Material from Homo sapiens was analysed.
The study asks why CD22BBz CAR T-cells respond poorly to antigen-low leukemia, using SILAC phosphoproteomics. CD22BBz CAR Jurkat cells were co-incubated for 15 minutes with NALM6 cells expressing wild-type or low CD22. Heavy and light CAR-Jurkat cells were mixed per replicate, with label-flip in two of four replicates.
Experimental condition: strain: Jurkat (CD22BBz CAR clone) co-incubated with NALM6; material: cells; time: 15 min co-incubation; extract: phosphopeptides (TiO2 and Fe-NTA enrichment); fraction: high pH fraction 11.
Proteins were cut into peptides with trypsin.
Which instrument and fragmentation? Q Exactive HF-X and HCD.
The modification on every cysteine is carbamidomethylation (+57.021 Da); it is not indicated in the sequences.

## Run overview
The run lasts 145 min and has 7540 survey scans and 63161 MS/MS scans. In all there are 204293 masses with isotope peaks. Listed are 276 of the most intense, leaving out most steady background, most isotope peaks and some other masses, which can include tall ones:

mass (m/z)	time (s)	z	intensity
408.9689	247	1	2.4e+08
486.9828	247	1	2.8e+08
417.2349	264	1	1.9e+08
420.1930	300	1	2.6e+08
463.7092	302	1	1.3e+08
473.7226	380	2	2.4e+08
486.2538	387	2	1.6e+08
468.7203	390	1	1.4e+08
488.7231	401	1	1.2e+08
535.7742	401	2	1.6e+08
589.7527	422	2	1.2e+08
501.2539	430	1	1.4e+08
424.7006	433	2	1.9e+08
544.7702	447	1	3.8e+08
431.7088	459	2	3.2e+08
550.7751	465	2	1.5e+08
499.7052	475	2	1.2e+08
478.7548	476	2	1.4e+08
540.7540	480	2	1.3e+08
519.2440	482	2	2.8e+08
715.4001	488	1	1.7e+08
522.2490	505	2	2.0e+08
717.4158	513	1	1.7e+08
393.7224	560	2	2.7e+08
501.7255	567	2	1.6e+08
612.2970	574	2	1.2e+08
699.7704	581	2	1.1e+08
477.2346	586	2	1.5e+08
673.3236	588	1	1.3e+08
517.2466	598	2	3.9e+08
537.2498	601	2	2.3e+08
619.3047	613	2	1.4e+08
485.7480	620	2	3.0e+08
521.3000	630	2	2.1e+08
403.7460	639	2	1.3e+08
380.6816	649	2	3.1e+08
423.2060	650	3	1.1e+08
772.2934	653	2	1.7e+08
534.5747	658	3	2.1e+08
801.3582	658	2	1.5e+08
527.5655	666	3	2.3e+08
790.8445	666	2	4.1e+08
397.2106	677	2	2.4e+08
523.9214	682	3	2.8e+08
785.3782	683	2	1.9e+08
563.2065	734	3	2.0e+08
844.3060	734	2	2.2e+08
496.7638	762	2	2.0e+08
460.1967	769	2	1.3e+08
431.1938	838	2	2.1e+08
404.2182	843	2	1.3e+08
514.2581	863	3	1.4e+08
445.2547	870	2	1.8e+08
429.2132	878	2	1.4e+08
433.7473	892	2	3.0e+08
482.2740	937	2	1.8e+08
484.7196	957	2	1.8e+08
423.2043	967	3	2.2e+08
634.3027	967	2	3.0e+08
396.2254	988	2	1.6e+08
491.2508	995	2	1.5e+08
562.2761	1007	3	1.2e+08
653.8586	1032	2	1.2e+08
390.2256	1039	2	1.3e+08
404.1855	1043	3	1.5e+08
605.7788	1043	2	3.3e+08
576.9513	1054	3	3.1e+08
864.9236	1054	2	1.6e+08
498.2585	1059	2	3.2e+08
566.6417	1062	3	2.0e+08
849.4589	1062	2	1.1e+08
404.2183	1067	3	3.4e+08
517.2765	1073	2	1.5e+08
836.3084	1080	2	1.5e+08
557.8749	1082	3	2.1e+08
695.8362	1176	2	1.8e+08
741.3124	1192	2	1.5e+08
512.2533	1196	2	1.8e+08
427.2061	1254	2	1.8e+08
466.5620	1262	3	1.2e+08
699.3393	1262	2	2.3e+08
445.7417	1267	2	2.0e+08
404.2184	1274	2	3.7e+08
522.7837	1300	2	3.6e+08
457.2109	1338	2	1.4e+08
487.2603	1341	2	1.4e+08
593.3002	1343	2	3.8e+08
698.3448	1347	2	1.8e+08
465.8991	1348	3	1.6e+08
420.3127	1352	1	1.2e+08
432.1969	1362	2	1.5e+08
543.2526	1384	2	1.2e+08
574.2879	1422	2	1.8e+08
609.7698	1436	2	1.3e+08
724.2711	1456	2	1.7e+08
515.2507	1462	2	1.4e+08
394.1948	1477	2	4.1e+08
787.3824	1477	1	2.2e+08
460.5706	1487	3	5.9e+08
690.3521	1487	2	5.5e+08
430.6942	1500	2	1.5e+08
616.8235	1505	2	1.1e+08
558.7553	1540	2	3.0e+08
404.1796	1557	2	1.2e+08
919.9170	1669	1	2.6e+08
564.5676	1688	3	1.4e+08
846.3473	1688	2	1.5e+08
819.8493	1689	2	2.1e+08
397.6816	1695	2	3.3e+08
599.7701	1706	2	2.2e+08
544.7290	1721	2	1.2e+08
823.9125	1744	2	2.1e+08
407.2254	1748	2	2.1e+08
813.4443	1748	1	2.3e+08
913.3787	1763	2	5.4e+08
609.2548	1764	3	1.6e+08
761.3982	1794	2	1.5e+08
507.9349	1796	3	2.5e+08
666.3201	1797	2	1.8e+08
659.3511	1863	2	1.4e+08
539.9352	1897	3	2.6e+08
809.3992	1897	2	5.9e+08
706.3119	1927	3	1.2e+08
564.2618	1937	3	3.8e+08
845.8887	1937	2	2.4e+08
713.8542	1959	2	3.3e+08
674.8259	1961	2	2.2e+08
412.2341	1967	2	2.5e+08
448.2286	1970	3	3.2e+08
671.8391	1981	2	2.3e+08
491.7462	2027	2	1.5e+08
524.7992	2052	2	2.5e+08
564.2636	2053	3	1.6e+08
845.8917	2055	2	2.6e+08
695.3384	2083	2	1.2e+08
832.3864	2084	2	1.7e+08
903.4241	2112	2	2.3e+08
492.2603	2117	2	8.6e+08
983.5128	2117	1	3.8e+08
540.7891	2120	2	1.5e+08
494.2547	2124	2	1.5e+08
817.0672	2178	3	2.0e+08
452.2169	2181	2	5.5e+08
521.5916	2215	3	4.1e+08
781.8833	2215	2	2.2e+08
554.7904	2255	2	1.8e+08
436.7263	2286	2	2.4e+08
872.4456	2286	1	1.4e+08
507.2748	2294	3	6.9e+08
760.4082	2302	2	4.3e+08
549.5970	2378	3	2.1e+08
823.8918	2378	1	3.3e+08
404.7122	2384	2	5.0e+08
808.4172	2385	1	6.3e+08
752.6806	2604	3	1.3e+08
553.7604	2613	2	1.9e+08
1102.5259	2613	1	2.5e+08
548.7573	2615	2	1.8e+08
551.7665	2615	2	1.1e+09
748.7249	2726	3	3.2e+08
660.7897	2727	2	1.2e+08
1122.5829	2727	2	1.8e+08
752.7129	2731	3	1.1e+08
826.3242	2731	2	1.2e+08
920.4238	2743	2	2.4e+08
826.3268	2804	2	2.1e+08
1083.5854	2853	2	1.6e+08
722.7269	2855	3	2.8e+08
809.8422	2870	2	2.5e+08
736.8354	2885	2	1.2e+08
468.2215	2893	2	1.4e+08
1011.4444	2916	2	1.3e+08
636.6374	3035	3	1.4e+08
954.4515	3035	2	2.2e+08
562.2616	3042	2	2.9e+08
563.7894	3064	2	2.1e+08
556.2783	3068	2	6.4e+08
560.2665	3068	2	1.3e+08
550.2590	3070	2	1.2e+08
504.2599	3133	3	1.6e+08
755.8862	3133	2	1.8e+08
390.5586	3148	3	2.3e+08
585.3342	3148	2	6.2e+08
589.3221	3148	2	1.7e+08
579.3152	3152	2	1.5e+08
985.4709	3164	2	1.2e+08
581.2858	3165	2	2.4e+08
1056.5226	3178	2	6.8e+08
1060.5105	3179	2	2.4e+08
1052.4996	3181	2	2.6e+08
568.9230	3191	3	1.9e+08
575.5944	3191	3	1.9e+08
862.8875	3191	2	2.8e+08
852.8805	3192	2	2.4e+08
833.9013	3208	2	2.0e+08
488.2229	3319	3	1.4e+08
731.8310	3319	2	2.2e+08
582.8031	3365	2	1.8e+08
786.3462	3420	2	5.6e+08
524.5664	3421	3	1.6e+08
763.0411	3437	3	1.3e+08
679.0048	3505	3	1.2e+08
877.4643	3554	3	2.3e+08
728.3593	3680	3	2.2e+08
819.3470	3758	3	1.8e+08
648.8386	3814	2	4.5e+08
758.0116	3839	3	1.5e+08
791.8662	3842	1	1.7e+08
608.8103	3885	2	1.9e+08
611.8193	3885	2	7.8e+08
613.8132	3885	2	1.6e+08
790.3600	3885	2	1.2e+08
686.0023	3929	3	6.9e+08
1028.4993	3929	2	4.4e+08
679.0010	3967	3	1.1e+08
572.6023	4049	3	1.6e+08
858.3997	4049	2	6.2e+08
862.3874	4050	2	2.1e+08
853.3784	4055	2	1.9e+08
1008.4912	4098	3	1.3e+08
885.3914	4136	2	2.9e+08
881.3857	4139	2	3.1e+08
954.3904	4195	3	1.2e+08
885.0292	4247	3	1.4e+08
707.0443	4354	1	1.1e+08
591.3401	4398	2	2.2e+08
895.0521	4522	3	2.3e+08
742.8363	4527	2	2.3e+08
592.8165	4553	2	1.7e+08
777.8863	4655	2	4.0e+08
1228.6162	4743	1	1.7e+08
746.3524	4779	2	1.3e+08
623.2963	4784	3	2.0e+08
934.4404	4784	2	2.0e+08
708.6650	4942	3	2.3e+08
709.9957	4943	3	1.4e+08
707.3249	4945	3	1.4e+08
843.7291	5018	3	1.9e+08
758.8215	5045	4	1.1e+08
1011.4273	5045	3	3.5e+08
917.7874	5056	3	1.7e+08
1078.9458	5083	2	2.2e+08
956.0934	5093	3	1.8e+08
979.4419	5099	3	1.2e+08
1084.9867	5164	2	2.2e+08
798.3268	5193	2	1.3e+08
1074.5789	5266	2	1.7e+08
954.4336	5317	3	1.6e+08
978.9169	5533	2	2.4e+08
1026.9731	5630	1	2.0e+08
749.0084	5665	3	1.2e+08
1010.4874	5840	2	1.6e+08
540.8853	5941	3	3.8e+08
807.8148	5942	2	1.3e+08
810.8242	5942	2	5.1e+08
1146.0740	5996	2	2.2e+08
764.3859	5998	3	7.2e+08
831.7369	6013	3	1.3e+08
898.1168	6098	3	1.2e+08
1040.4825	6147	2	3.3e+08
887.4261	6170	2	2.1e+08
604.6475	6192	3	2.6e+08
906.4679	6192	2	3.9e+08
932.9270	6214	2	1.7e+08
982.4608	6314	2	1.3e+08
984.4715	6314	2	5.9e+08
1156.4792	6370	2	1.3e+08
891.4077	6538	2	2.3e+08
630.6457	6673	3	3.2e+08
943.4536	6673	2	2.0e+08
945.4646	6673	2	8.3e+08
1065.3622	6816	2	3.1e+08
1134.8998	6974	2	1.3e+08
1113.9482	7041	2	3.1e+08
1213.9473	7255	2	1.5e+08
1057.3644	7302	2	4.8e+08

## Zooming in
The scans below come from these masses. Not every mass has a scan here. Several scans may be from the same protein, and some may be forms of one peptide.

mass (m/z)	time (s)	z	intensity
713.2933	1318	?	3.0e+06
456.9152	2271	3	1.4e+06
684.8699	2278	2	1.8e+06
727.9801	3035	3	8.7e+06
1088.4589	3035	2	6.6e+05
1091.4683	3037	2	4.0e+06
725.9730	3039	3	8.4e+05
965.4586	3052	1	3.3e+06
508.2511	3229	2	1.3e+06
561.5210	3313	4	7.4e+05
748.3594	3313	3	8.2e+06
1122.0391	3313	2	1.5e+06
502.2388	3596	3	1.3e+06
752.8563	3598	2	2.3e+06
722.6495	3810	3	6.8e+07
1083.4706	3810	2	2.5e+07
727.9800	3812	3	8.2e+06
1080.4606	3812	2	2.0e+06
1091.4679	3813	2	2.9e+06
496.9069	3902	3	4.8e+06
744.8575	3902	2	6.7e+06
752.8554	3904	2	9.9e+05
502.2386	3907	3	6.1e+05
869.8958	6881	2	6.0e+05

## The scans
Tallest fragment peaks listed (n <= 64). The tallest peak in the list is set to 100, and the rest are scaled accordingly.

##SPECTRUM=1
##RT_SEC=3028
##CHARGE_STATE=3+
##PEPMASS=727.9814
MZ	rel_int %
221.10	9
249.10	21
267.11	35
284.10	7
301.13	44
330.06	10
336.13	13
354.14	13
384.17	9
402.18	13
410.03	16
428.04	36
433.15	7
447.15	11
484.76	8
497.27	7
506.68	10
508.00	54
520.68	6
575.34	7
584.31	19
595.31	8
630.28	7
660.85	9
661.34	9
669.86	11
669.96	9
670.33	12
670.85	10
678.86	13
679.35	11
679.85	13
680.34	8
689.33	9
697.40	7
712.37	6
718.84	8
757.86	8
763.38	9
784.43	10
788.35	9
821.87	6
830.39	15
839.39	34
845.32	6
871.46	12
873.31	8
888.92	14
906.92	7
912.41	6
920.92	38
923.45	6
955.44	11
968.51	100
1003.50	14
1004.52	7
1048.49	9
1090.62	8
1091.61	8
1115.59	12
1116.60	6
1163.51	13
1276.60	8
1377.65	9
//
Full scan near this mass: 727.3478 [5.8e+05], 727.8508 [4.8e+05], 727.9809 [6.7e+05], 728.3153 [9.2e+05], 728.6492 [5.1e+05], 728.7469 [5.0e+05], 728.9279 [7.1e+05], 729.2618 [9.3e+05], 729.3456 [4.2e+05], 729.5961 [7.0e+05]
Interpreted peaks: y9^2+ at 484.76, y4 at 497.27, y5 at 584.31, y17^3+ at 669.96, y6 at 697.40, y7 at 784.43, y14^2+ at 821.87, y8 at 871.46, y16-98^2+ at 906.92, y17-98^2+ at 955.44, y9 at 968.51, y10 at 1115.59
Leading candidate: SSPS(+79.97)TENM(+15.99)HFPSSISSQTR(+6.02) - 0.60; or SSPST(+79.97)ENM(+15.99)HFPSSISSQTR(+6.02) - 0.25; or SS(+79.97)PSTENM(+15.99)HFPSSISSQTR(+6.02) - 0.10
The peaks do not settle the modification site.
Source protein: C-myc promoter-binding protein (DENND4A, Q7Z401)

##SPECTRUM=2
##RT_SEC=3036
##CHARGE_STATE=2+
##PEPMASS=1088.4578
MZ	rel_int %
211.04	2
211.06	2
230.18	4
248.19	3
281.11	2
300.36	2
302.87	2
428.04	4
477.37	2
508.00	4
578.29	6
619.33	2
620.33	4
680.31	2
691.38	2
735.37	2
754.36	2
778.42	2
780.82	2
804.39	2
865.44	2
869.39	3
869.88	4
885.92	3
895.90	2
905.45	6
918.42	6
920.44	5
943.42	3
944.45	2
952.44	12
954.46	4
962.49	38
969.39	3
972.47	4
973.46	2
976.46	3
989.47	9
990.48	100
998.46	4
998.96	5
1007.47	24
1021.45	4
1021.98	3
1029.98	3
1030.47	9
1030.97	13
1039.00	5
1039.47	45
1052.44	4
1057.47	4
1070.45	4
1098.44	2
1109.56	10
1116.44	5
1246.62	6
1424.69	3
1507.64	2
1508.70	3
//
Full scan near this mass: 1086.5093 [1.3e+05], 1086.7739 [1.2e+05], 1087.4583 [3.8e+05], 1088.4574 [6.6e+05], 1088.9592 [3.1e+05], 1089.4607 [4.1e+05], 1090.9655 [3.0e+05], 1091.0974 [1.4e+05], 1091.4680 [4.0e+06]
Interpreted peaks: y5 at 578.29, y6 at 691.38, y8 at 865.44, y15^2+ at 869.39, y17-98^2+ at 952.44, y9 at 962.49, prec-98^2+ at 1039.47, y10 at 1109.56, b10-98 at 1116.44, y11 at 1246.62
Leading candidate: SSPS(+79.97)TENM(+15.99)HFPSSISSQTR - 0.65; or S(+79.97)SPSTENM(+15.99)HFPSSISSQTR - 0.15; or SS(+79.97)PSTENM(+15.99)HFPSSISSQTR - 0.10; or SSPST(+79.97)ENM(+15.99)HFPSSISSQTR - 0.05
The peaks do not settle the modification site.
Source protein: C-myc promoter-binding protein (DENND4A, Q7Z401)

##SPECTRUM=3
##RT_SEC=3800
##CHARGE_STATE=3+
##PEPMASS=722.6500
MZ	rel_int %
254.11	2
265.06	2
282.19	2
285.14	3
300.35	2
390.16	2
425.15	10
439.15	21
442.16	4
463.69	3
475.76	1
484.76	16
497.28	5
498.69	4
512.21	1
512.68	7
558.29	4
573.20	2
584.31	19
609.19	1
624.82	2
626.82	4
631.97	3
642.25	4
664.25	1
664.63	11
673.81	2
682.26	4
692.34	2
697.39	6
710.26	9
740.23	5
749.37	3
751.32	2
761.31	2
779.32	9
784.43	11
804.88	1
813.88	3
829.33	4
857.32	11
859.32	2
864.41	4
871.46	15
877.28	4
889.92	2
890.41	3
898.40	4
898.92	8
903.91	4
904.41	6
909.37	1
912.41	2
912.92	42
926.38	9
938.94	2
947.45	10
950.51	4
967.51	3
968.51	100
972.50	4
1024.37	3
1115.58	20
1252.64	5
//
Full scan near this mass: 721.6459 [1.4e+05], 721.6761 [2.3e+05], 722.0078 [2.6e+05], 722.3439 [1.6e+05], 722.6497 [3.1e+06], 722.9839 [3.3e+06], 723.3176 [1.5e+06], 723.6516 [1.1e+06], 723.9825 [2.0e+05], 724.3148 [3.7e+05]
Interpreted peaks: b3-18 at 254.11, int PS(+79.97) at 265.06, y2 at 282.19, int HF at 285.14, y9-18^2+ at 475.76, y9^2+ at 484.76, y4 at 497.28, y10^2+ at 558.29, y5 at 584.31, int PS(+79.97)TEN at 609.19, y11^2+ at 626.82, y17^3+ at 664.63, y12^2+ at 692.34, y6 at 697.39, int PS(+79.97)TENM at 740.23, y13^2+ at 749.37, y7 at 784.43, y14-18^2+ at 804.88, y14^2+ at 813.88, y15^2+ at 864.41, y8 at 871.46, y16-98^2+ at 898.92, y17-98^2+ at 947.45, y9-18 at 950.51, y9 at 968.51, y10 at 1115.58, y11 at 1252.64
Leading candidate: SSPS(+79.97)TENMHFPSSISSQTR(+6.02) - 0.90; or SS(+79.97)PSTENMHFPSSISSQTR(+6.02) - 0.05
The peaks do not settle the modification site.
Source protein: C-myc promoter-binding protein (DENND4A, Q7Z401)

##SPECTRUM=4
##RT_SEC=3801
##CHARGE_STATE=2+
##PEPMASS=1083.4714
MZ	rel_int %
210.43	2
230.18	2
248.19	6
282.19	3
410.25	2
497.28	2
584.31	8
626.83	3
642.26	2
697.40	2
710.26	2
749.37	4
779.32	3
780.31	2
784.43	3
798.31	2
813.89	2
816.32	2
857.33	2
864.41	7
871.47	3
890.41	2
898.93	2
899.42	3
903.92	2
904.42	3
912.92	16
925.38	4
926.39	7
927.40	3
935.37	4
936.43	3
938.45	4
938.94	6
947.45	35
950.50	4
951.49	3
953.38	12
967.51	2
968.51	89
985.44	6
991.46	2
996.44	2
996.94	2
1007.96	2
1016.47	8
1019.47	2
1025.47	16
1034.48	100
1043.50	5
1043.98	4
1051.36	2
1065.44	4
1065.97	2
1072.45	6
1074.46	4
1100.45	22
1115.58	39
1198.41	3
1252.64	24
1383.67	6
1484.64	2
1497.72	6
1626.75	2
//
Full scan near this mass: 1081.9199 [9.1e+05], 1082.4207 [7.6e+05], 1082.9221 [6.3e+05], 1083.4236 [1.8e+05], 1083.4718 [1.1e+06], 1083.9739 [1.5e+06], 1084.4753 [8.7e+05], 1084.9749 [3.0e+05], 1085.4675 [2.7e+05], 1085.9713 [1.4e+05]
The same neutral mass as scan 3, in a different charge state and at about the same time. Recurring here: that scan's y8, y9, y10, y11, y11^2+, y13^2+, y14^2+ and y15^2+.
Interpreted peaks: y2 at 282.19, y3 at 410.25, y4 at 497.28, y5 at 584.31, y11^2+ at 626.83, y6 at 697.40, y13^2+ at 749.37, y7 at 784.43, y14^2+ at 813.89, b8-98 at 816.32, y15^2+ at 864.41, y8 at 871.47, y16-98^2+ at 898.93, y17-98^2+ at 947.45, y9-18 at 950.50, y9-17 at 951.49, b9-98 at 953.38, y9 at 968.51, y17^2+ at 996.44, y17^2+ isotope at 996.94, prec-98^2+ at 1034.48, b9 at 1051.36, prec-18^2+ at 1074.46, b10-98 at 1100.45, y10 at 1115.58, b10 at 1198.41, y11 at 1252.64, y12 at 1383.67, b14-98 at 1484.64, y13 at 1497.72, y14 at 1626.75
Leading candidate: SSPS(+79.97)TENMHFPSSISSQTR(+6.02) - 0.95
Source protein: C-myc promoter-binding protein (DENND4A, Q7Z401)

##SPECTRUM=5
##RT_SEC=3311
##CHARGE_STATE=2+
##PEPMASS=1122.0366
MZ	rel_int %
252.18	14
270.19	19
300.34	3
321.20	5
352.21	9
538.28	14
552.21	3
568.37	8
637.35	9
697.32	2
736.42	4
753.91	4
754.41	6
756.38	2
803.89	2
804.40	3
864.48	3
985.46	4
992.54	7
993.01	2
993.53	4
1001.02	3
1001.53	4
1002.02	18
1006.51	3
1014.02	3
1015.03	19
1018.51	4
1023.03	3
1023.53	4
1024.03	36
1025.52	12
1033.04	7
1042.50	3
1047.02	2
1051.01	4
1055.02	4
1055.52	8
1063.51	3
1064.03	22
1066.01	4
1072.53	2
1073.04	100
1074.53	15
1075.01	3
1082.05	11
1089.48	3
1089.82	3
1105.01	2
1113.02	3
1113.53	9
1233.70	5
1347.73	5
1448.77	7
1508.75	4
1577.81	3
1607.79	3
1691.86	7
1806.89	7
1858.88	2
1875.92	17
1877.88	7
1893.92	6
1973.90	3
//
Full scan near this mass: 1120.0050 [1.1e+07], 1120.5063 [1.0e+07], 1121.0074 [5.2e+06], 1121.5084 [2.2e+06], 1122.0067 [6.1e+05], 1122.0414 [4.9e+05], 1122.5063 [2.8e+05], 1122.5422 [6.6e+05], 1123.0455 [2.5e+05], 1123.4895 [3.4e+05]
Interpreted peaks: b2-18 at 252.18, b2 at 270.19, y3 at 352.21, y4 at 538.28, b4 at 552.21, y5 at 637.35, b6-98 at 697.32, y6 at 736.42, b14-98^2+ at 804.40, y7 at 864.48, y8 at 992.54, prec-98^2+ at 1073.04, prec-18^2+ at 1113.02, prec-17^2+ at 1113.53, y10 at 1233.70, y11 at 1347.73, y12 at 1448.77, b13-98 at 1508.75, y13 at 1577.81, y14 at 1691.86, y15 at 1806.89, y16-98 at 1875.92, y16 at 1973.90
Leading candidate: HK(+4.03)S(+79.97)DNETNLQQQVVWGNR(+6.02) - 0.99
Source protein: C-myc promoter-binding protein (DENND4A, Q7Z401)

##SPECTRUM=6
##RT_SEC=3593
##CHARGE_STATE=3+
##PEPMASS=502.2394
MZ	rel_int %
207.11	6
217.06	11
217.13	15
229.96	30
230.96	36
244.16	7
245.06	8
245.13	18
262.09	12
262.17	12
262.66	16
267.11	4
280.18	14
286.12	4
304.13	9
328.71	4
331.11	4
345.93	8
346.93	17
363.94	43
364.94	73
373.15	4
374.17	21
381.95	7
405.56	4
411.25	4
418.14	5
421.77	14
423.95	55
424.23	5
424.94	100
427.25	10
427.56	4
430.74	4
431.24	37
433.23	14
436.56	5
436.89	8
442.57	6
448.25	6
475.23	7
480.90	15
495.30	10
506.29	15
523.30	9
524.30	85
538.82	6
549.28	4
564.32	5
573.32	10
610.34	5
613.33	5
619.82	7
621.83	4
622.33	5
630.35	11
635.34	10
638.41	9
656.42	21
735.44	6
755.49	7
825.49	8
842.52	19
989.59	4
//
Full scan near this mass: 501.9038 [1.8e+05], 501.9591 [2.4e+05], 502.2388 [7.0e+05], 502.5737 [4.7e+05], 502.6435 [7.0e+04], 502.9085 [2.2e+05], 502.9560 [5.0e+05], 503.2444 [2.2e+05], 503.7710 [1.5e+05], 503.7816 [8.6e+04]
Interpreted peaks: b2-17 at 245.06, b2 at 262.09, y2-18 at 262.17, y4^2+ at 262.66, y2 at 280.18, y5^2+ at 328.71, b3-98 at 331.11, int PFE at 374.17, b4-98 at 418.14, y7^2+ at 421.77, y3 at 427.25, prec-64^3+ at 480.90, y8^2+ at 495.30, y4-18 at 506.29, y4 at 524.30, y9^2+ at 538.82, y10-98^2+ at 573.32, y11-98^2+ at 630.35, y5 at 656.42, y6 at 755.49, y7-17 at 825.49, y7 at 842.52, y8 at 989.59
Leading candidate: M(+15.99)NS(+79.97)SFSVK(+4.03)PFEK(+4.03) - 0.95
Source protein: C-myc promoter-binding protein (DENND4A, Q7Z401)

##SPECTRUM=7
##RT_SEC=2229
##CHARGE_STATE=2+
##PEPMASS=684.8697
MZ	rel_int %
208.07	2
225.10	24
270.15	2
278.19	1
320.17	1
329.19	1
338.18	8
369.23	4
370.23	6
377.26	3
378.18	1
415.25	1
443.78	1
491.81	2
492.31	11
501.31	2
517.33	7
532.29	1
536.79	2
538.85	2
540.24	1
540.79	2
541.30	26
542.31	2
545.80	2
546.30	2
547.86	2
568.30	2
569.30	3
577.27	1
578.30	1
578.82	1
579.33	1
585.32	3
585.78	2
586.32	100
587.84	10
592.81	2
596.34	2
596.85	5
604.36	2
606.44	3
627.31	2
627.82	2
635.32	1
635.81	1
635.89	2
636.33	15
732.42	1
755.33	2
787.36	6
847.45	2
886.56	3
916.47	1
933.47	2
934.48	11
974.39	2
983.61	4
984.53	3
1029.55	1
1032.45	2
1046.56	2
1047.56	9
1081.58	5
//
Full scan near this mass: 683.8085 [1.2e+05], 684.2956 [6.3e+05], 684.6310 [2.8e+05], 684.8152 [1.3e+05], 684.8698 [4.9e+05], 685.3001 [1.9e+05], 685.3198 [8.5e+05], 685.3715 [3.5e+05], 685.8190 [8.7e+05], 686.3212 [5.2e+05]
Interpreted peaks: b3-18 at 270.15, y3 at 377.26, y8-98^2+ at 443.78, y9-98^2+ at 492.31, y9-18^2+ at 532.29, y9^2+ at 541.30, b11-98^2+ at 545.80, b11-98^2+ isotope at 546.30, b6-18 at 578.30, y5 at 606.44, prec-98^2+ at 635.89, y8-98 at 886.56, y9-98 at 983.61, y8 at 984.53, y9 at 1081.58
Leading candidate: SSLPPNS(+79.97)PK(+4.03)PVR(+6.02) - 0.85; or none of these - 0.15
Source protein: C-myc promoter-binding protein (DENND4A, Q7Z401)

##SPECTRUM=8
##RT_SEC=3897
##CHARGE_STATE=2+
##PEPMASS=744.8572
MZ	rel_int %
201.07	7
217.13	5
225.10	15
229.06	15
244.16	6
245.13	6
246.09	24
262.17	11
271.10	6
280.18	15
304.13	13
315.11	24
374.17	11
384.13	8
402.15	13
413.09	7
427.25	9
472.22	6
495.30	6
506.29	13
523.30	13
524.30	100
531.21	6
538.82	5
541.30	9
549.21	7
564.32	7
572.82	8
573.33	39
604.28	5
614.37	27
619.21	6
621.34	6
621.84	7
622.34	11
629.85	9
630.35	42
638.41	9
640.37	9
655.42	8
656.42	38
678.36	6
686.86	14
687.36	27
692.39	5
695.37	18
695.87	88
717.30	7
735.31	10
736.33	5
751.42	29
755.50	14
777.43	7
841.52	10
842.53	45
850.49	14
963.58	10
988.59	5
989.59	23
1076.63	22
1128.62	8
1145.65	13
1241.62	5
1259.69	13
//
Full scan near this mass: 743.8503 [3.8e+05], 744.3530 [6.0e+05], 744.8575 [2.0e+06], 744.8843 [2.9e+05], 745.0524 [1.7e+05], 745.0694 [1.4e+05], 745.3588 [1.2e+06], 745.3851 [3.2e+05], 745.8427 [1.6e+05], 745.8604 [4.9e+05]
Against scan 6, the neutral mass is about 16.00 Da lighter. Shared peaks include scan 6's y3, y4, y5, y6, y7, y8, y8^2+ and y9^2+. Shifted by that mass: that scan's b2 to 246.09.
Interpreted peaks: int PF-28 at 217.13, b2-17 at 229.06, int PF at 245.13, b2 at 246.09, y2-18 at 262.17, y2 at 280.18, b3-98 at 315.11, int PFE at 374.17, b4-98 at 402.15, b3 at 413.09, y3 at 427.25, y8^2+ at 495.30, y4-18 at 506.29, y4 at 524.30, y9^2+ at 538.82, b5-98 at 549.21, y10-98^2+ at 573.33, y11-98^2+ at 630.35, y5-18 at 638.41, y5 at 656.42, prec-98^2+ at 695.87, b7-98 at 735.31, y6 at 755.50, y7 at 842.53, y8 at 989.59, y9 at 1076.63, y10-98 at 1145.65, y11-98 at 1259.69
Leading candidate: MNS(+79.97)SFSVK(+4.03)PFEK(+4.03) - 0.99
Source protein: C-myc promoter-binding protein (DENND4A, Q7Z401)

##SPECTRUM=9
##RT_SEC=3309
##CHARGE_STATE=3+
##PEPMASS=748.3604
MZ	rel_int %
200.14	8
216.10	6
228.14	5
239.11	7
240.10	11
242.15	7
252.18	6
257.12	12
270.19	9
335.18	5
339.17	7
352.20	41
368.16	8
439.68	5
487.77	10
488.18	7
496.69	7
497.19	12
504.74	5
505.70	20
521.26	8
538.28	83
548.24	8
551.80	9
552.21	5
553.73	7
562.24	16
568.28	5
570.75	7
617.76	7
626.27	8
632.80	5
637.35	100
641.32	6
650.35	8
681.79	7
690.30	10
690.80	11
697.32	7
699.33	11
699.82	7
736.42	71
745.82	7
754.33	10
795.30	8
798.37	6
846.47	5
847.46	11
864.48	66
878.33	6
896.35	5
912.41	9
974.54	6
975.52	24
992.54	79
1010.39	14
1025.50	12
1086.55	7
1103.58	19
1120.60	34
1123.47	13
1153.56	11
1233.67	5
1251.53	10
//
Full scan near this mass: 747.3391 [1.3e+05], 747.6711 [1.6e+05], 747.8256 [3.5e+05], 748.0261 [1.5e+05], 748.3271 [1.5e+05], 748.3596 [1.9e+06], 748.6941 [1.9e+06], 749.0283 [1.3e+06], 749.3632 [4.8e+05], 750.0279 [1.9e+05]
Same neutral mass as scan 5, in a different charge state and at about the same time. Recurring here: that scan's b2, b4, y3, y4, y5, y6, y7 and y8.
Interpreted peaks: int NL-28 at 200.14, int TN at 216.10, int NL at 228.14, int LQ at 242.15, b2-18 at 252.18, int QQ at 257.12, b2 at 270.19, y3-17 at 335.18, y3 at 352.20, b8-18^2+ at 496.69, b8-17^2+ at 497.19, b8^2+ at 505.70, y4-17 at 521.26, y4 at 538.28, b4 at 552.21, b9-17^2+ at 553.73, b9^2+ at 562.24, b5-98 at 568.28, b10-17^2+ at 617.76, b10^2+ at 626.27, y5 at 637.35, b11-98^2+ at 641.32, b11-17^2+ at 681.79, b11^2+ at 690.30, b11^2+ isotope at 690.80, b6-98 at 697.32, y6 at 736.42, b12-17^2+ at 745.82, b12^2+ at 754.33, b6 at 795.30, b7-98 at 798.37, y7-17 at 847.46, y7 at 864.48, b7-18 at 878.33, b7 at 896.35, b8-98 at 912.41, y8-17 at 975.52, y8 at 992.54, b8 at 1010.39, b9-98 at 1025.50, y9-17 at 1103.58, y9 at 1120.60, b9 at 1123.47, b10-98 at 1153.56, b10 at 1251.53
Leading candidate: HK(+4.03)S(+79.97)DNETNLQQQVVWGNR(+6.02) - 0.99
Source protein: C-myc promoter-binding protein (DENND4A, Q7Z401)

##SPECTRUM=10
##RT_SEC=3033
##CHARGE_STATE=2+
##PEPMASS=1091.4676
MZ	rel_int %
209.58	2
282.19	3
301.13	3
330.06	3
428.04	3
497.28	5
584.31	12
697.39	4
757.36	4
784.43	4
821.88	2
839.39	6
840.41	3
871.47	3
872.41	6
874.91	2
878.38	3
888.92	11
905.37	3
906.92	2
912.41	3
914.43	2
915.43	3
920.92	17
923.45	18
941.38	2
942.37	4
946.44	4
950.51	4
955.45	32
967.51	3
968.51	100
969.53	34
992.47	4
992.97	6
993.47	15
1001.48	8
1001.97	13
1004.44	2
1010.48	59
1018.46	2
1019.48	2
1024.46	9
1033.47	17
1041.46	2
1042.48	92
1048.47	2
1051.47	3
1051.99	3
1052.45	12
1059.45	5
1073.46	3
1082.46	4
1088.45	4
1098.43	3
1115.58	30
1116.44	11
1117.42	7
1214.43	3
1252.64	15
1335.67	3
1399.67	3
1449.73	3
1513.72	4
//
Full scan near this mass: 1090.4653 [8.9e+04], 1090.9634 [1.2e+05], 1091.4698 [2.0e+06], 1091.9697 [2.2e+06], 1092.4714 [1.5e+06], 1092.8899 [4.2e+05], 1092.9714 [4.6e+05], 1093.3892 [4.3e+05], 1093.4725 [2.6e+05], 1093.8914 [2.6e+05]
Relative to scan 4, this peptide measures about 15.99 Da heavier. The peaks in common include that scan's y4, y5, y6, y7, y8, y9, y10 and y11. Moved by the same mass, divided by the ion's charge: scan 4's b10 to 1214.43, y12 to 1399.67, y13 to 1513.72, y13^2+ to 757.36, y14^2+ to 821.88.
Interpreted peaks: y2 at 282.19, y4 at 497.28, y5 at 584.31, y6 at 697.39, y13^2+ at 757.36, y7 at 784.43, y14^2+ at 821.88, y15-64^2+ at 840.41, y8 at 871.47, y15^2+ at 872.41, y16-98^2+ at 906.92, b17-17^2+ at 942.37, y9-18 at 950.51, y17-98^2+ at 955.45, y9 at 968.51, y17^2+ at 1004.44, prec-98^2+ at 1042.48, prec-18^2+ at 1082.46, y10 at 1115.58, b10-98 at 1116.44, b10 at 1214.43, y11 at 1252.64, y12 at 1399.67, y13 at 1513.72
Leading candidate: SSPS(+79.97)TENM(+15.99)HFPSSISSQTR(+6.02) - 0.95
Source protein: C-myc promoter-binding protein (DENND4A, Q7Z401)

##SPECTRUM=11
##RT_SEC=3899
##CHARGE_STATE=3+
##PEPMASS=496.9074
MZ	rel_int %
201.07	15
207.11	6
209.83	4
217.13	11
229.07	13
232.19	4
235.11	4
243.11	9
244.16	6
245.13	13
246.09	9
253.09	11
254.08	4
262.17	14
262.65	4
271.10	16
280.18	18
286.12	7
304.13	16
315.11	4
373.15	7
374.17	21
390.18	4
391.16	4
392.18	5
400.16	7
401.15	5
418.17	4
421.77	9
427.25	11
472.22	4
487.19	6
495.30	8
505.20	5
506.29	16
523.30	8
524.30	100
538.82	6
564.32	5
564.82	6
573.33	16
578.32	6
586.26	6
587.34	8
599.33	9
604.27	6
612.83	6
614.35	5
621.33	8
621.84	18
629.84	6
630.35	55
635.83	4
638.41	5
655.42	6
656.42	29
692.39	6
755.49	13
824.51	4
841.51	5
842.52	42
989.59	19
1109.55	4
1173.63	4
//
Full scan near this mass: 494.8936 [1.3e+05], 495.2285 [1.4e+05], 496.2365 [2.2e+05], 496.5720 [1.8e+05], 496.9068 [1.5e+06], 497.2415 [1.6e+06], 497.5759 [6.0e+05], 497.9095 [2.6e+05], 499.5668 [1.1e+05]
Same neutral mass as scan 8, in a different charge state and at about the same time. Shared peaks include scan 8's y3, y4, y5, y6, y7, y8, y8^2+ and y9^2+.
Interpreted peaks: int SF-28 at 207.11, int PF-28 at 217.13, b2-17 at 229.07, int VK(+4.03) at 232.19, int SF at 235.11, int PF at 245.13, b2 at 246.09, y2-18 at 262.17, y4^2+ at 262.65, y2 at 280.18, b3-98 at 315.11, int PFE at 374.17, y7^2+ at 421.77, y3 at 427.25, y8^2+ at 495.30, y4-18 at 506.29, y4 at 524.30, y9^2+ at 538.82, y10-98^2+ at 573.33, y11-98^2+ at 630.35, y5-18 at 638.41, y5 at 656.42, y6 at 755.49, y7-18 at 824.51, y7 at 842.52, y8 at 989.59
Leading candidate: MNS(+79.97)SFSVK(+4.03)PFEK(+4.03) - 0.95
Source protein: C-myc promoter-binding protein (DENND4A, Q7Z401)

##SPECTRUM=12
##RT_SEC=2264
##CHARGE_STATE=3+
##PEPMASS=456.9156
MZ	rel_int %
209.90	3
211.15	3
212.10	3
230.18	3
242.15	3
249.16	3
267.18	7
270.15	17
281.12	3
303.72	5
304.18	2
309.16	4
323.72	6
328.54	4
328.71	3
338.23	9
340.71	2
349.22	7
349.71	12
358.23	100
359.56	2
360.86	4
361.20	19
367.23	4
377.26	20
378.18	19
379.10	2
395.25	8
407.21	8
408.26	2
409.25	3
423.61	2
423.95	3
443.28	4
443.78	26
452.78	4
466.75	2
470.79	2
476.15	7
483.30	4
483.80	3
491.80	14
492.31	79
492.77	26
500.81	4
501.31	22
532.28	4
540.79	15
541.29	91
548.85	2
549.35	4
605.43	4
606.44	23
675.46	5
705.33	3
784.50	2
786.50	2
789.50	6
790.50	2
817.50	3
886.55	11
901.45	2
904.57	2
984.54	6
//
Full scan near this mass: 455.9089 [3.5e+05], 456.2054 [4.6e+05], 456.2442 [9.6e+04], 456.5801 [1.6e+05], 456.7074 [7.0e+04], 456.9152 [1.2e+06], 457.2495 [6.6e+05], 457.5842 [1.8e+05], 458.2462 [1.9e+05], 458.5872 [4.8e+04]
Same neutral mass as scan 7, in a different charge state. The peaks in common include that scan's y3, y5, y8 and y9^2+.
Interpreted peaks: int LP at 211.15, int PN at 212.10, int PK(+4.03) at 230.18, b3-18 at 270.15, y5^2+ at 303.72, int PPN at 309.16, y6-98^2+ at 338.23, y9^3+ at 361.20, y3 at 377.26, int PNS(+79.97) at 379.10, y7-98^2+ at 395.25, y8-98^2+ at 443.78, int PPNS(+79.97) at 476.15, y9-98^2+ at 492.31, y8^2+ at 492.77, y9^2+ at 541.29, y10-98^2+ at 548.85, y5 at 606.44, y6-98 at 675.46, int PPNS(+79.97)PK(+4.03) at 705.33, y7-98 at 789.50, y8-98 at 886.55, y8 at 984.54
Leading candidate: SSLPPNS(+79.97)PK(+4.03)PVR(+6.02) - 0.99
Source protein: C-myc promoter-binding protein (DENND4A, Q7Z401)

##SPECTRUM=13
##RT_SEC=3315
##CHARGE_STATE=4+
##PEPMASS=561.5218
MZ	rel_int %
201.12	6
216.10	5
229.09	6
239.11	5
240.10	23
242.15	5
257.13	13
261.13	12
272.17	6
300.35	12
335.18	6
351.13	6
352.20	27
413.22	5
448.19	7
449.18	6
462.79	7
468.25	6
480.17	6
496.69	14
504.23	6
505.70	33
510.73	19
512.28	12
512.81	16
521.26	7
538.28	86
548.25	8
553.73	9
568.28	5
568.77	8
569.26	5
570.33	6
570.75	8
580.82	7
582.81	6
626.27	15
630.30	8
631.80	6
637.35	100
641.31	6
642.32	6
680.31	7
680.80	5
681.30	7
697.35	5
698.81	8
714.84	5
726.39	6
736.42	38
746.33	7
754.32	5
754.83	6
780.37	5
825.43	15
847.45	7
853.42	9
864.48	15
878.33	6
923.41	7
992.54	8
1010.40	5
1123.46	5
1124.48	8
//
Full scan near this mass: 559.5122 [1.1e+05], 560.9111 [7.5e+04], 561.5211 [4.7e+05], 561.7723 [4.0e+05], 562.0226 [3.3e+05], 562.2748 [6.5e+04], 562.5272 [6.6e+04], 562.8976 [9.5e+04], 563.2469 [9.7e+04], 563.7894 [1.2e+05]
The same neutral mass as scan 5, in a different charge state and at about the same time. Shared peaks include that scan's y3, y4, y5, y6, y7 and y8.
Interpreted peaks: int TN at 216.10, int LQ at 242.15, int QQ at 257.13, y4-17^2+ at 261.13, y3-17 at 335.18, y3 at 352.20, b8-18^2+ at 496.69, b8^2+ at 505.70, y4-17 at 521.26, y4 at 538.28, b9-17^2+ at 553.73, b5-98 at 568.28, b14^3+ at 569.26, b10^2+ at 626.27, y5 at 637.35, b11-98^2+ at 641.31, b11-18^2+ at 681.30, y6 at 736.42, b12^2+ at 754.32, y7-17 at 847.45, y7 at 864.48, b7-18 at 878.33, y8 at 992.54, b8 at 1010.40, b9 at 1123.46
Leading candidate: HK(+4.03)S(+79.97)DNETNLQQQVVWGNR(+6.02) - 0.75; or HK(+4.03)SDNET(+79.97)NLQQQVVWGNR(+6.02) - 0.20
The peaks do not settle the modification site.
Source protein: C-myc promoter-binding protein (DENND4A, Q7Z401)

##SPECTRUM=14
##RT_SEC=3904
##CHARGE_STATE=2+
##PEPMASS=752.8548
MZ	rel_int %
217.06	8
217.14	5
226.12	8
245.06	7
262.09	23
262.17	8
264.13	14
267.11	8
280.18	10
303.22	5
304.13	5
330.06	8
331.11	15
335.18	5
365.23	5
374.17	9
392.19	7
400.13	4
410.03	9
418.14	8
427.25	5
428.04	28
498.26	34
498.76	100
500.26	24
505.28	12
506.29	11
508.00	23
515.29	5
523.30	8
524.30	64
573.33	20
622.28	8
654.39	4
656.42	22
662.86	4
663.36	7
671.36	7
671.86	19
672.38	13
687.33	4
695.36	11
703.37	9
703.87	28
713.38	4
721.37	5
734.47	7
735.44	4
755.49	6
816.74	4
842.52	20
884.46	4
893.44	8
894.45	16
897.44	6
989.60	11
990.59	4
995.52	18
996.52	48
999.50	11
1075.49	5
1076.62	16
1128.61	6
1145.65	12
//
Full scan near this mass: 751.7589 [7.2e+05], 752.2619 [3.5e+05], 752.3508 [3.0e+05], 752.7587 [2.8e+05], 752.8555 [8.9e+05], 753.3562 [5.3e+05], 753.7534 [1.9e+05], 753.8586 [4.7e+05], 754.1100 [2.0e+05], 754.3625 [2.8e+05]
The same neutral mass as scan 6, at another charge, but 5 min later. Recurring here: scan 6's b2, y2, y3, y4, y5, y6 and y7.
Interpreted peaks: b2-17 at 245.06, b2 at 262.09, y2-18 at 262.17, y2 at 280.18, b3-98 at 331.11, int PFE at 374.17, b4-98 at 418.14, y3 at 427.25, y4-18 at 506.29, y4 at 524.30, y10-98^2+ at 573.33, y5 at 656.42, prec-98^2+ at 703.87, y6 at 755.49, y7 at 842.52, y9 at 1076.62, y10-98 at 1145.65
Leading candidate: M(+15.99)NS(+79.97)SFSVK(+4.03)PFEK(+4.03) - 0.98
Source protein: C-myc promoter-binding protein (DENND4A, Q7Z401)

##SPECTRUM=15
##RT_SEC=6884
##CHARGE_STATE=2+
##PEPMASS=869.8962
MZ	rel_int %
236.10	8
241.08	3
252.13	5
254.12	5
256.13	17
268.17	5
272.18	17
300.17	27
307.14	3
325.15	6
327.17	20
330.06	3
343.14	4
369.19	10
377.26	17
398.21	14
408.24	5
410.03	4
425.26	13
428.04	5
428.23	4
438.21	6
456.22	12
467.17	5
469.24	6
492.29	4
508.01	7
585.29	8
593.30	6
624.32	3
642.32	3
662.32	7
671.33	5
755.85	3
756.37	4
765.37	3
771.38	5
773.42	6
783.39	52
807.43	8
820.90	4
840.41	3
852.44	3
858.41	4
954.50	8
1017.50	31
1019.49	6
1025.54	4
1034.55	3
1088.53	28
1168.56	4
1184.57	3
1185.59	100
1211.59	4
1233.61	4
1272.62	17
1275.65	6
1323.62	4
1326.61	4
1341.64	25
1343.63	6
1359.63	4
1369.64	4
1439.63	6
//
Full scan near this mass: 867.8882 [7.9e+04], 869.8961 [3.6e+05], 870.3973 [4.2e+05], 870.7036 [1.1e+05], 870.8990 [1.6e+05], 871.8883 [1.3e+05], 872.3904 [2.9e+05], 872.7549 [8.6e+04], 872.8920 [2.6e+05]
Interpreted peaks: int SPA at 256.13, a2 at 272.18, b2 at 300.17, b3-98 at 369.19, y3-17 at 408.24, y3 at 425.26, b4-98 at 456.22, b3 at 467.17, y4 at 585.29, y10^2+ at 593.30, b6-98 at 624.32, y12-98^2+ at 671.33, y6-18 at 765.37, b7-98 at 771.38, y6 at 783.39, prec-98^2+ at 820.90, b8-98 at 858.41, y8 at 1017.50, y9 at 1088.53, y10-17 at 1168.56, y10 at 1185.59, y11 at 1272.62, y12-98 at 1341.64, y12 at 1439.63
Leading candidate: LWS(+79.97)SPAFSPTCPFR(+6.02) - 0.98
Source protein: C-myc promoter-binding protein (DENND4A, Q7Z401)

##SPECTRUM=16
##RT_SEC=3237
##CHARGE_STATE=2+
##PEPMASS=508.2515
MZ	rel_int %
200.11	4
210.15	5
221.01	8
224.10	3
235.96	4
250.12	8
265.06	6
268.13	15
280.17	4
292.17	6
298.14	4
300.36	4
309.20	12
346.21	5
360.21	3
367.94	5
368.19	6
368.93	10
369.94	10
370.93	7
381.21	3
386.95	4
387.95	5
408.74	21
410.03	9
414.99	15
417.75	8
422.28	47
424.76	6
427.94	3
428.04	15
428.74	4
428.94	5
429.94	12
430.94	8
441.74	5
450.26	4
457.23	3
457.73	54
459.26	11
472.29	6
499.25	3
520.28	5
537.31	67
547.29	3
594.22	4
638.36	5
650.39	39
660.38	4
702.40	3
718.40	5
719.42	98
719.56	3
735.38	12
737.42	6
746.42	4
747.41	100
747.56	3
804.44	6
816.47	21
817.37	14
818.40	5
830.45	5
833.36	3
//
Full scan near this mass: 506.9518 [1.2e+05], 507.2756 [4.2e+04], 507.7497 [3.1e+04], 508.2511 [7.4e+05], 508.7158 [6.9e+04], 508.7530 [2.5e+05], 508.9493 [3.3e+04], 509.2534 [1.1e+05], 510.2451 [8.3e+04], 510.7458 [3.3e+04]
Interpreted peaks: int PS(+79.97) at 265.06, b3-98 at 268.13, y2-17 at 292.17, y2 at 309.20, y6-98^2+ at 360.21, b4-98 at 381.21, y7-98^2+ at 408.74, y3 at 422.28, y7^2+ at 457.73, prec-98^2+ at 459.26, prec-18^2+ at 499.25, y4-17 at 520.28, y4 at 537.31, b5 at 594.22, y5 at 650.39, y6-98 at 719.42, y7-98 at 816.47
Leading candidate: TPS(+79.97)IDLQR(+6.02) - 0.98
Source protein: C-myc promoter-binding protein (DENND4A, Q7Z401)

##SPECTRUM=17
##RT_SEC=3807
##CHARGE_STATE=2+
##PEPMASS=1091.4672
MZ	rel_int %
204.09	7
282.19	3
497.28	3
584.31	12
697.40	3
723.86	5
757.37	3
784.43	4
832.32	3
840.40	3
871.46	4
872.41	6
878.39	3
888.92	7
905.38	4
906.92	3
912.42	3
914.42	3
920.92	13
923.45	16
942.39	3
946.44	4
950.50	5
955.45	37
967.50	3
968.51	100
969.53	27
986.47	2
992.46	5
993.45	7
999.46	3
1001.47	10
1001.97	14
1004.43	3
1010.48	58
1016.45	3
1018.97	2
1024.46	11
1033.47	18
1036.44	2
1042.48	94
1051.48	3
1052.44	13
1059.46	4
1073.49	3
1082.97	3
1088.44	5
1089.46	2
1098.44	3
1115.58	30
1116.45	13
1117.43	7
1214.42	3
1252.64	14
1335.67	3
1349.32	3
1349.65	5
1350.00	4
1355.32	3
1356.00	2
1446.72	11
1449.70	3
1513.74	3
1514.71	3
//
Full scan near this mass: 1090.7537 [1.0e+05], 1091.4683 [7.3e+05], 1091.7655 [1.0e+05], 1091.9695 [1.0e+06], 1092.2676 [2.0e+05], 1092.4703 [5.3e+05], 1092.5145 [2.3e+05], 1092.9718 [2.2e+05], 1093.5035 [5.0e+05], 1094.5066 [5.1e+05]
The same precursor as scan 10, but 13 min later. The peaks in common include that scan's y8, y9, y10, y11, y13, y13^2+, y15^2+ and y17^2+.
Interpreted peaks: y2 at 282.19, y4 at 497.28, y5 at 584.31, y6 at 697.40, y13^2+ at 757.37, y7 at 784.43, b8-98 at 832.32, y8 at 871.46, y15^2+ at 872.41, y16-98^2+ at 906.92, y9-18 at 950.50, y17-98^2+ at 955.45, y9 at 968.51, y17^2+ at 1004.43, prec-98^2+ at 1042.48, prec-64^2+ at 1059.46, y10 at 1115.58, b10-98 at 1116.45, b10 at 1214.42, y11 at 1252.64, y13 at 1513.74
Leading candidate: SSPS(+79.97)TENM(+15.99)HFPSSISSQTR(+6.02) - 0.95
Source protein: C-myc promoter-binding protein (DENND4A, Q7Z401)

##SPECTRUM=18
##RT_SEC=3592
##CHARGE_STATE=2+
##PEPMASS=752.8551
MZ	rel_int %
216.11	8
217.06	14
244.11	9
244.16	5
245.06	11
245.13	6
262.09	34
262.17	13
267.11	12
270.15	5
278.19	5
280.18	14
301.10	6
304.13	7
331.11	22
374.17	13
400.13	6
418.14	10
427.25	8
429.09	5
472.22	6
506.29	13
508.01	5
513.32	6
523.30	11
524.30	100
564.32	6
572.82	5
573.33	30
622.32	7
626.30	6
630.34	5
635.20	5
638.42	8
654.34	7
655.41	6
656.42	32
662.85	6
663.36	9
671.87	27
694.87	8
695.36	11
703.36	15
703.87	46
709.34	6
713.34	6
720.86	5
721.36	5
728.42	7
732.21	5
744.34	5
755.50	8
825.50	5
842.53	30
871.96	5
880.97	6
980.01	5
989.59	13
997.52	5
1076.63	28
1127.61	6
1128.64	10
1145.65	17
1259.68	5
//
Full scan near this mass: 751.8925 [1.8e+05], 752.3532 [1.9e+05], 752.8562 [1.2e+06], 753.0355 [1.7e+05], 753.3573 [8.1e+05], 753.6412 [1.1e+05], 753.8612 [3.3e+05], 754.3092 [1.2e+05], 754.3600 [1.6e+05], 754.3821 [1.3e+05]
Same precursor as scan 14, but 5 min earlier. Recurring here: scan 14's b2, y2, y3, y4, y5, y6, y7 and y9.
Interpreted peaks: b2-17 at 245.06, int PF at 245.13, b2 at 262.09, y2-18 at 262.17, y2 at 280.18, b3-98 at 331.11, int PFE at 374.17, b4-98 at 418.14, y3 at 427.25, b3 at 429.09, y4-18 at 506.29, y4 at 524.30, y10-98^2+ at 573.33, y10^2+ at 622.32, y5-18 at 638.42, y5 at 656.42, prec-98^2+ at 703.87, prec-64^2+ at 720.86, prec-64^2+ isotope at 721.36, b6-18 at 732.21, prec-17^2+ at 744.34, y6 at 755.50, y7-17 at 825.50, y7 at 842.53, y8 at 989.59, y9 at 1076.63, y10-98 at 1145.65, y11-98 at 1259.68
Leading candidate: M(+15.99)NS(+79.97)SFSVK(+4.03)PFEK(+4.03) - 0.99
Source protein: C-myc promoter-binding protein (DENND4A, Q7Z401)

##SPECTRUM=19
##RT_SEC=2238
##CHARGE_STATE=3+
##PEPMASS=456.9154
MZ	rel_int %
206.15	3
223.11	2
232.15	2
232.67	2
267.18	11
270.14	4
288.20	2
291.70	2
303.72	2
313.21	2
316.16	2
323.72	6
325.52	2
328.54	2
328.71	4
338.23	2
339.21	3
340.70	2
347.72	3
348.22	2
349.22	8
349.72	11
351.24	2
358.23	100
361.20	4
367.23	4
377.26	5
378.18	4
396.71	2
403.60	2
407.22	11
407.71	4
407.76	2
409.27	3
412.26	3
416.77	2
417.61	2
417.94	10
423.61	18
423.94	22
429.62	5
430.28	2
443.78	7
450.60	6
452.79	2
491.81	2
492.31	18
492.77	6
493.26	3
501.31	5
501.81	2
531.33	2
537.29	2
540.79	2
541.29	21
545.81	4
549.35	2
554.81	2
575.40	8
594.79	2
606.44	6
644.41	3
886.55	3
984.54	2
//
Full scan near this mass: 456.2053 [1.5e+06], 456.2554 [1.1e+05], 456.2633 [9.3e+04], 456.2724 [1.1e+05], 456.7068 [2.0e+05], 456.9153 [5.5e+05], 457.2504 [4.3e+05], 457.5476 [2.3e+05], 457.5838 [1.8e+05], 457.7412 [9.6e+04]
The same neutral mass as scan 7, in a different charge state and at about the same time. The peaks in common include scan 7's y3, y5, y8 and y9^2+.
Interpreted peaks: b3-18 at 270.14, y5^2+ at 303.72, y6-98^2+ at 338.23, y9^3+ at 361.20, y3 at 377.26, y8-98^2+ at 443.78, y9-98^2+ at 492.31, y8^2+ at 492.77, y9^2+ at 541.29, b11-98^2+ at 545.81, b11^2+ at 594.79, y5 at 606.44, y8-98 at 886.55, y8 at 984.54
Leading candidate: SSLPPNS(+79.97)PK(+4.03)PVR(+6.02) - 0.99
Source protein: C-myc promoter-binding protein (DENND4A, Q7Z401)

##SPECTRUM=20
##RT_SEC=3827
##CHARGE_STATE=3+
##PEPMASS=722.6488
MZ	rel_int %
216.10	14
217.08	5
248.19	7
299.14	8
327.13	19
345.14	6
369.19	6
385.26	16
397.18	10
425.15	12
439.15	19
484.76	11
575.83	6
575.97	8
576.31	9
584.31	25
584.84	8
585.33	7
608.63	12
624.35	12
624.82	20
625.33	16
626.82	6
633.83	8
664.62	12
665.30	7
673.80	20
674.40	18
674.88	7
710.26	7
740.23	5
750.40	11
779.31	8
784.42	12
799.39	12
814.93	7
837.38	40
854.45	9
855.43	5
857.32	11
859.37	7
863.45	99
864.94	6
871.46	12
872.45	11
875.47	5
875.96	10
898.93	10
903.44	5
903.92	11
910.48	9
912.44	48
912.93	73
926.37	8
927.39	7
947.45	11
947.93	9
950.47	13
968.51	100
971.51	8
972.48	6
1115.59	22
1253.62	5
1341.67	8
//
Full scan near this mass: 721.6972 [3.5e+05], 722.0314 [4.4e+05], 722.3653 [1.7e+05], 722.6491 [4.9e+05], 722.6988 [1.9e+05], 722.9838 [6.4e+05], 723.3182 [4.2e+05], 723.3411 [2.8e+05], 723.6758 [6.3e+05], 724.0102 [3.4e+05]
The same precursor as scan 3 and at about the same time. The peaks in common include scan 3's y5, y7, y8, y9, y9^2+, y10, y11^2+ and y17^3+.
Interpreted peaks: int TEN-18 at 327.13, int TEN at 345.14, y9^2+ at 484.76, y5 at 584.31, y11^2+ at 626.82, y17^3+ at 664.62, int PS(+79.97)TENM at 740.23, y7 at 784.42, y8 at 871.46, y16-98^2+ at 898.93, y17-98^2+ at 947.45, y9 at 968.51, y10 at 1115.59
Leading candidate: SSPS(+79.97)TENMHFPSSISSQTR(+6.02) - 0.50; or SSPST(+79.97)ENMHFPSSISSQTR(+6.02) - 0.30; or SS(+79.97)PSTENMHFPSSISSQTR(+6.02) - 0.05
The peaks do not settle the modification site.
Source protein: C-myc promoter-binding protein (DENND4A, Q7Z401)

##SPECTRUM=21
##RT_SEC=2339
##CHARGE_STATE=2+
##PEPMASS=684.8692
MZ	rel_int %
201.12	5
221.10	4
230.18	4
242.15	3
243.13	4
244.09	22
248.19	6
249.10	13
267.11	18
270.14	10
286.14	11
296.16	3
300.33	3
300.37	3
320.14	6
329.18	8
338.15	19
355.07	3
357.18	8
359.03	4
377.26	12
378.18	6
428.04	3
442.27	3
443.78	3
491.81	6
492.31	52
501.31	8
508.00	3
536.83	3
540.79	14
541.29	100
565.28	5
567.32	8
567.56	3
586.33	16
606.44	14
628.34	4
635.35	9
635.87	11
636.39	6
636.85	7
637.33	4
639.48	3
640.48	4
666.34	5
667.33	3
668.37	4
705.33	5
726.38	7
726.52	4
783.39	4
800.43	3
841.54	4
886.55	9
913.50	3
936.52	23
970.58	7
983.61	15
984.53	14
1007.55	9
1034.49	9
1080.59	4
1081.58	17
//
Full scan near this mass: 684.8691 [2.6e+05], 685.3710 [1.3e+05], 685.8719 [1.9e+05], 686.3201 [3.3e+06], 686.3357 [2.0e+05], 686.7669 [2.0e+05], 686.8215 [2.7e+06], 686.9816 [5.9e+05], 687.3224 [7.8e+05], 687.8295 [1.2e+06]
Same neutral mass as scan 19, at another charge, but 2 min later. The peaks in common include scan 19's y3, y5, y8 and y9^2+.
Interpreted peaks: int SL at 201.12, int PK(+4.03) at 230.18, b3-18 at 270.14, y3 at 377.26, y8-98^2+ at 443.78, y9-98^2+ at 492.31, y9^2+ at 541.29, y5 at 606.44, int PPNS(+79.97)PK(+4.03) at 705.33, y8-98 at 886.55, y9-98 at 983.61, y8 at 984.53, y9 at 1081.58
Leading candidate: SSLPPNS(+79.97)PK(+4.03)PVR(+6.02) - 0.75; or none of these - 0.25
Source protein: C-myc promoter-binding protein (DENND4A, Q7Z401), if the peptide is right

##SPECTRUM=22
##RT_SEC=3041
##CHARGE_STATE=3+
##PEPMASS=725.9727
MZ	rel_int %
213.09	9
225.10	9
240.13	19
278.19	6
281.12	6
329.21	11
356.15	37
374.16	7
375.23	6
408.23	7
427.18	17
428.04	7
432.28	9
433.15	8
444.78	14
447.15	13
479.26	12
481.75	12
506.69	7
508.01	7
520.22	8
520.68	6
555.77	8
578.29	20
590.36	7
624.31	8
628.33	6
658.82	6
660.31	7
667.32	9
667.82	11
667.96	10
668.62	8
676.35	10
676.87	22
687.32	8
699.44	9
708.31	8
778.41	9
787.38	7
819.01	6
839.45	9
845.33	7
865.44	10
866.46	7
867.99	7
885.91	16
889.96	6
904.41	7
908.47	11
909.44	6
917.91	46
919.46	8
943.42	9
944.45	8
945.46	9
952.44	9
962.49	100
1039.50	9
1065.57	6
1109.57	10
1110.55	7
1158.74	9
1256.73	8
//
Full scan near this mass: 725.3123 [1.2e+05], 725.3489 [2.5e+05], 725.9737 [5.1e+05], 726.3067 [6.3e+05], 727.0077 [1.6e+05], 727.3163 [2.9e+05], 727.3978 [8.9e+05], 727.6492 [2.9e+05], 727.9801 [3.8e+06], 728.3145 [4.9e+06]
Interpreted peaks: y9^2+ at 481.75, y5 at 578.29, y7 at 778.41, y8 at 865.44, y16-17^2+ at 904.41, y9-17 at 945.46, y17-18^2+ at 952.44, y9 at 962.49, y10 at 1109.57
Leading candidate: SS(+79.97)PSTENM(+15.99)HFPSSISSQTR - 0.35; or SSPS(+79.97)TENM(+15.99)HFPSSISSQTR - 0.30; or SSPST(+79.97)ENM(+15.99)HFPSSISSQTR - 0.15; or S(+79.97)SPSTENM(+15.99)HFPSSISSQTR - 0.10
The peaks do not settle the modification site.
Source protein: C-myc promoter-binding protein (DENND4A, Q7Z401)

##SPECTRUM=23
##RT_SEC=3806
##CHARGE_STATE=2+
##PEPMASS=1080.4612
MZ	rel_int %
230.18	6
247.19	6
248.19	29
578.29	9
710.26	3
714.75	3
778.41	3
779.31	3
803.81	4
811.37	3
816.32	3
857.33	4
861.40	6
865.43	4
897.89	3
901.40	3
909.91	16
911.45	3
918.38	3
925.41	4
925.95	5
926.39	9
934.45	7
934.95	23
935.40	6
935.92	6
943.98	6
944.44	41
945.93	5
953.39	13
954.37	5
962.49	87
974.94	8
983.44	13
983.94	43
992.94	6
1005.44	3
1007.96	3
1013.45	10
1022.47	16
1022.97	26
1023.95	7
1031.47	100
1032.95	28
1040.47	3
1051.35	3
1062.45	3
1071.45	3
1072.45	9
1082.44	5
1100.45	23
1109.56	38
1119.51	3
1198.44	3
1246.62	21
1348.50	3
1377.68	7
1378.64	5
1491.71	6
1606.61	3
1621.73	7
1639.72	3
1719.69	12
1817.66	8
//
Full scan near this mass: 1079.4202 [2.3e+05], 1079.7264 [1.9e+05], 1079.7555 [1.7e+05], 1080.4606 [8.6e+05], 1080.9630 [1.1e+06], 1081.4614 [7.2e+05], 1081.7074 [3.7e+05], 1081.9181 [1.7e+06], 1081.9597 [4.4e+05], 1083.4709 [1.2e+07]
Interpreted peaks: y5 at 578.29, y7 at 778.41, b8-98 at 816.32, y15^2+ at 861.40, y8 at 865.43, y17-98^2+ at 944.44, b9-98 at 953.39, y9 at 962.49, prec-98^2+ at 1031.47, b9 at 1051.35, prec-18^2+ at 1071.45, b10-98 at 1100.45, y10 at 1109.56, b10 at 1198.44, y11 at 1246.62, y12 at 1377.68, y13 at 1491.71
Leading candidate: SSPS(+79.97)TENMHFPSSISSQTR - 0.45; or S(+79.97)SPSTENMHFPSSISSQTR - 0.40; or SS(+79.97)PSTENMHFPSSISSQTR - 0.10
The peaks do not settle the modification site.
Source protein: C-myc promoter-binding protein (DENND4A, Q7Z401)

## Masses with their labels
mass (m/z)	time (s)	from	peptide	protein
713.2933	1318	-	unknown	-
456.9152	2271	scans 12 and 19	SSLPPNS(+79.97)PK(+4.03)PVR(+6.02)	DENND4A
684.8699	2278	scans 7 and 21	SSLPPNS(+79.97)PK(+4.03)PVR(+6.02)	DENND4A
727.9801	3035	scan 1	SSPS(+79.97)TENM(+15.99)HFPSSISSQTR(+6.02) (site uncertain)	DENND4A
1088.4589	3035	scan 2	SSPS(+79.97)TENM(+15.99)HFPSSISSQTR (site uncertain)	DENND4A
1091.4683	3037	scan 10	SSPS(+79.97)TENM(+15.99)HFPSSISSQTR(+6.02)	DENND4A
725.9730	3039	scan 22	SS(+79.97)PSTENM(+15.99)HFPSSISSQTR (site uncertain)	DENND4A
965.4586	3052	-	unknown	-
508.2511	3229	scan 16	TPS(+79.97)IDLQR(+6.02)	DENND4A
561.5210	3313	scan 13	HK(+4.03)S(+79.97)DNETNLQQQVVWGNR(+6.02) (site uncertain)	DENND4A
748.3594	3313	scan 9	HK(+4.03)S(+79.97)DNETNLQQQVVWGNR(+6.02)	DENND4A
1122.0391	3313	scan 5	HK(+4.03)S(+79.97)DNETNLQQQVVWGNR(+6.02)	DENND4A
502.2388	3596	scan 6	M(+15.99)NS(+79.97)SFSVK(+4.03)PFEK(+4.03)	DENND4A
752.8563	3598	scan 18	M(+15.99)NS(+79.97)SFSVK(+4.03)PFEK(+4.03)	DENND4A
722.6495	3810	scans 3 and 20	SSPS(+79.97)TENMHFPSSISSQTR(+6.02) (site uncertain)	DENND4A
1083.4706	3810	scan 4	SSPS(+79.97)TENMHFPSSISSQTR(+6.02)	DENND4A
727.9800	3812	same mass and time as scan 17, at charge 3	SSPS(+79.97)TENM(+15.99)HFPSSISSQTR(+6.02)	DENND4A
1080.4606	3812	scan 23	SSPS(+79.97)TENMHFPSSISSQTR (site uncertain)	DENND4A
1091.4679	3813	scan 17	SSPS(+79.97)TENM(+15.99)HFPSSISSQTR(+6.02)	DENND4A
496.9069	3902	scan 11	MNS(+79.97)SFSVK(+4.03)PFEK(+4.03)	DENND4A
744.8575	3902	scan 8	MNS(+79.97)SFSVK(+4.03)PFEK(+4.03)	DENND4A
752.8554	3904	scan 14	M(+15.99)NS(+79.97)SFSVK(+4.03)PFEK(+4.03)	DENND4A
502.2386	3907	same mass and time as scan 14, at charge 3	M(+15.99)NS(+79.97)SFSVK(+4.03)PFEK(+4.03)	DENND4A
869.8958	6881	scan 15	LWS(+79.97)SPAFSPTCPFR(+6.02)	DENND4A

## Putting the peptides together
- Scans 1, 2, 3, 4, 5, 6, 7, 8, 9, 10, 11, 12, 13, 14, 15, 16, 17, 18, 19, 20, 22 and 23: 6 peptides of C-myc promoter-binding protein (DENND4A, Q7Z401). These scans cover residues 1013-1030, 1149-1160, 1223-1230, 1250-1261, 1279-1292 and 1508-1526 of its 1863 residues. Scan 21 may belong here too.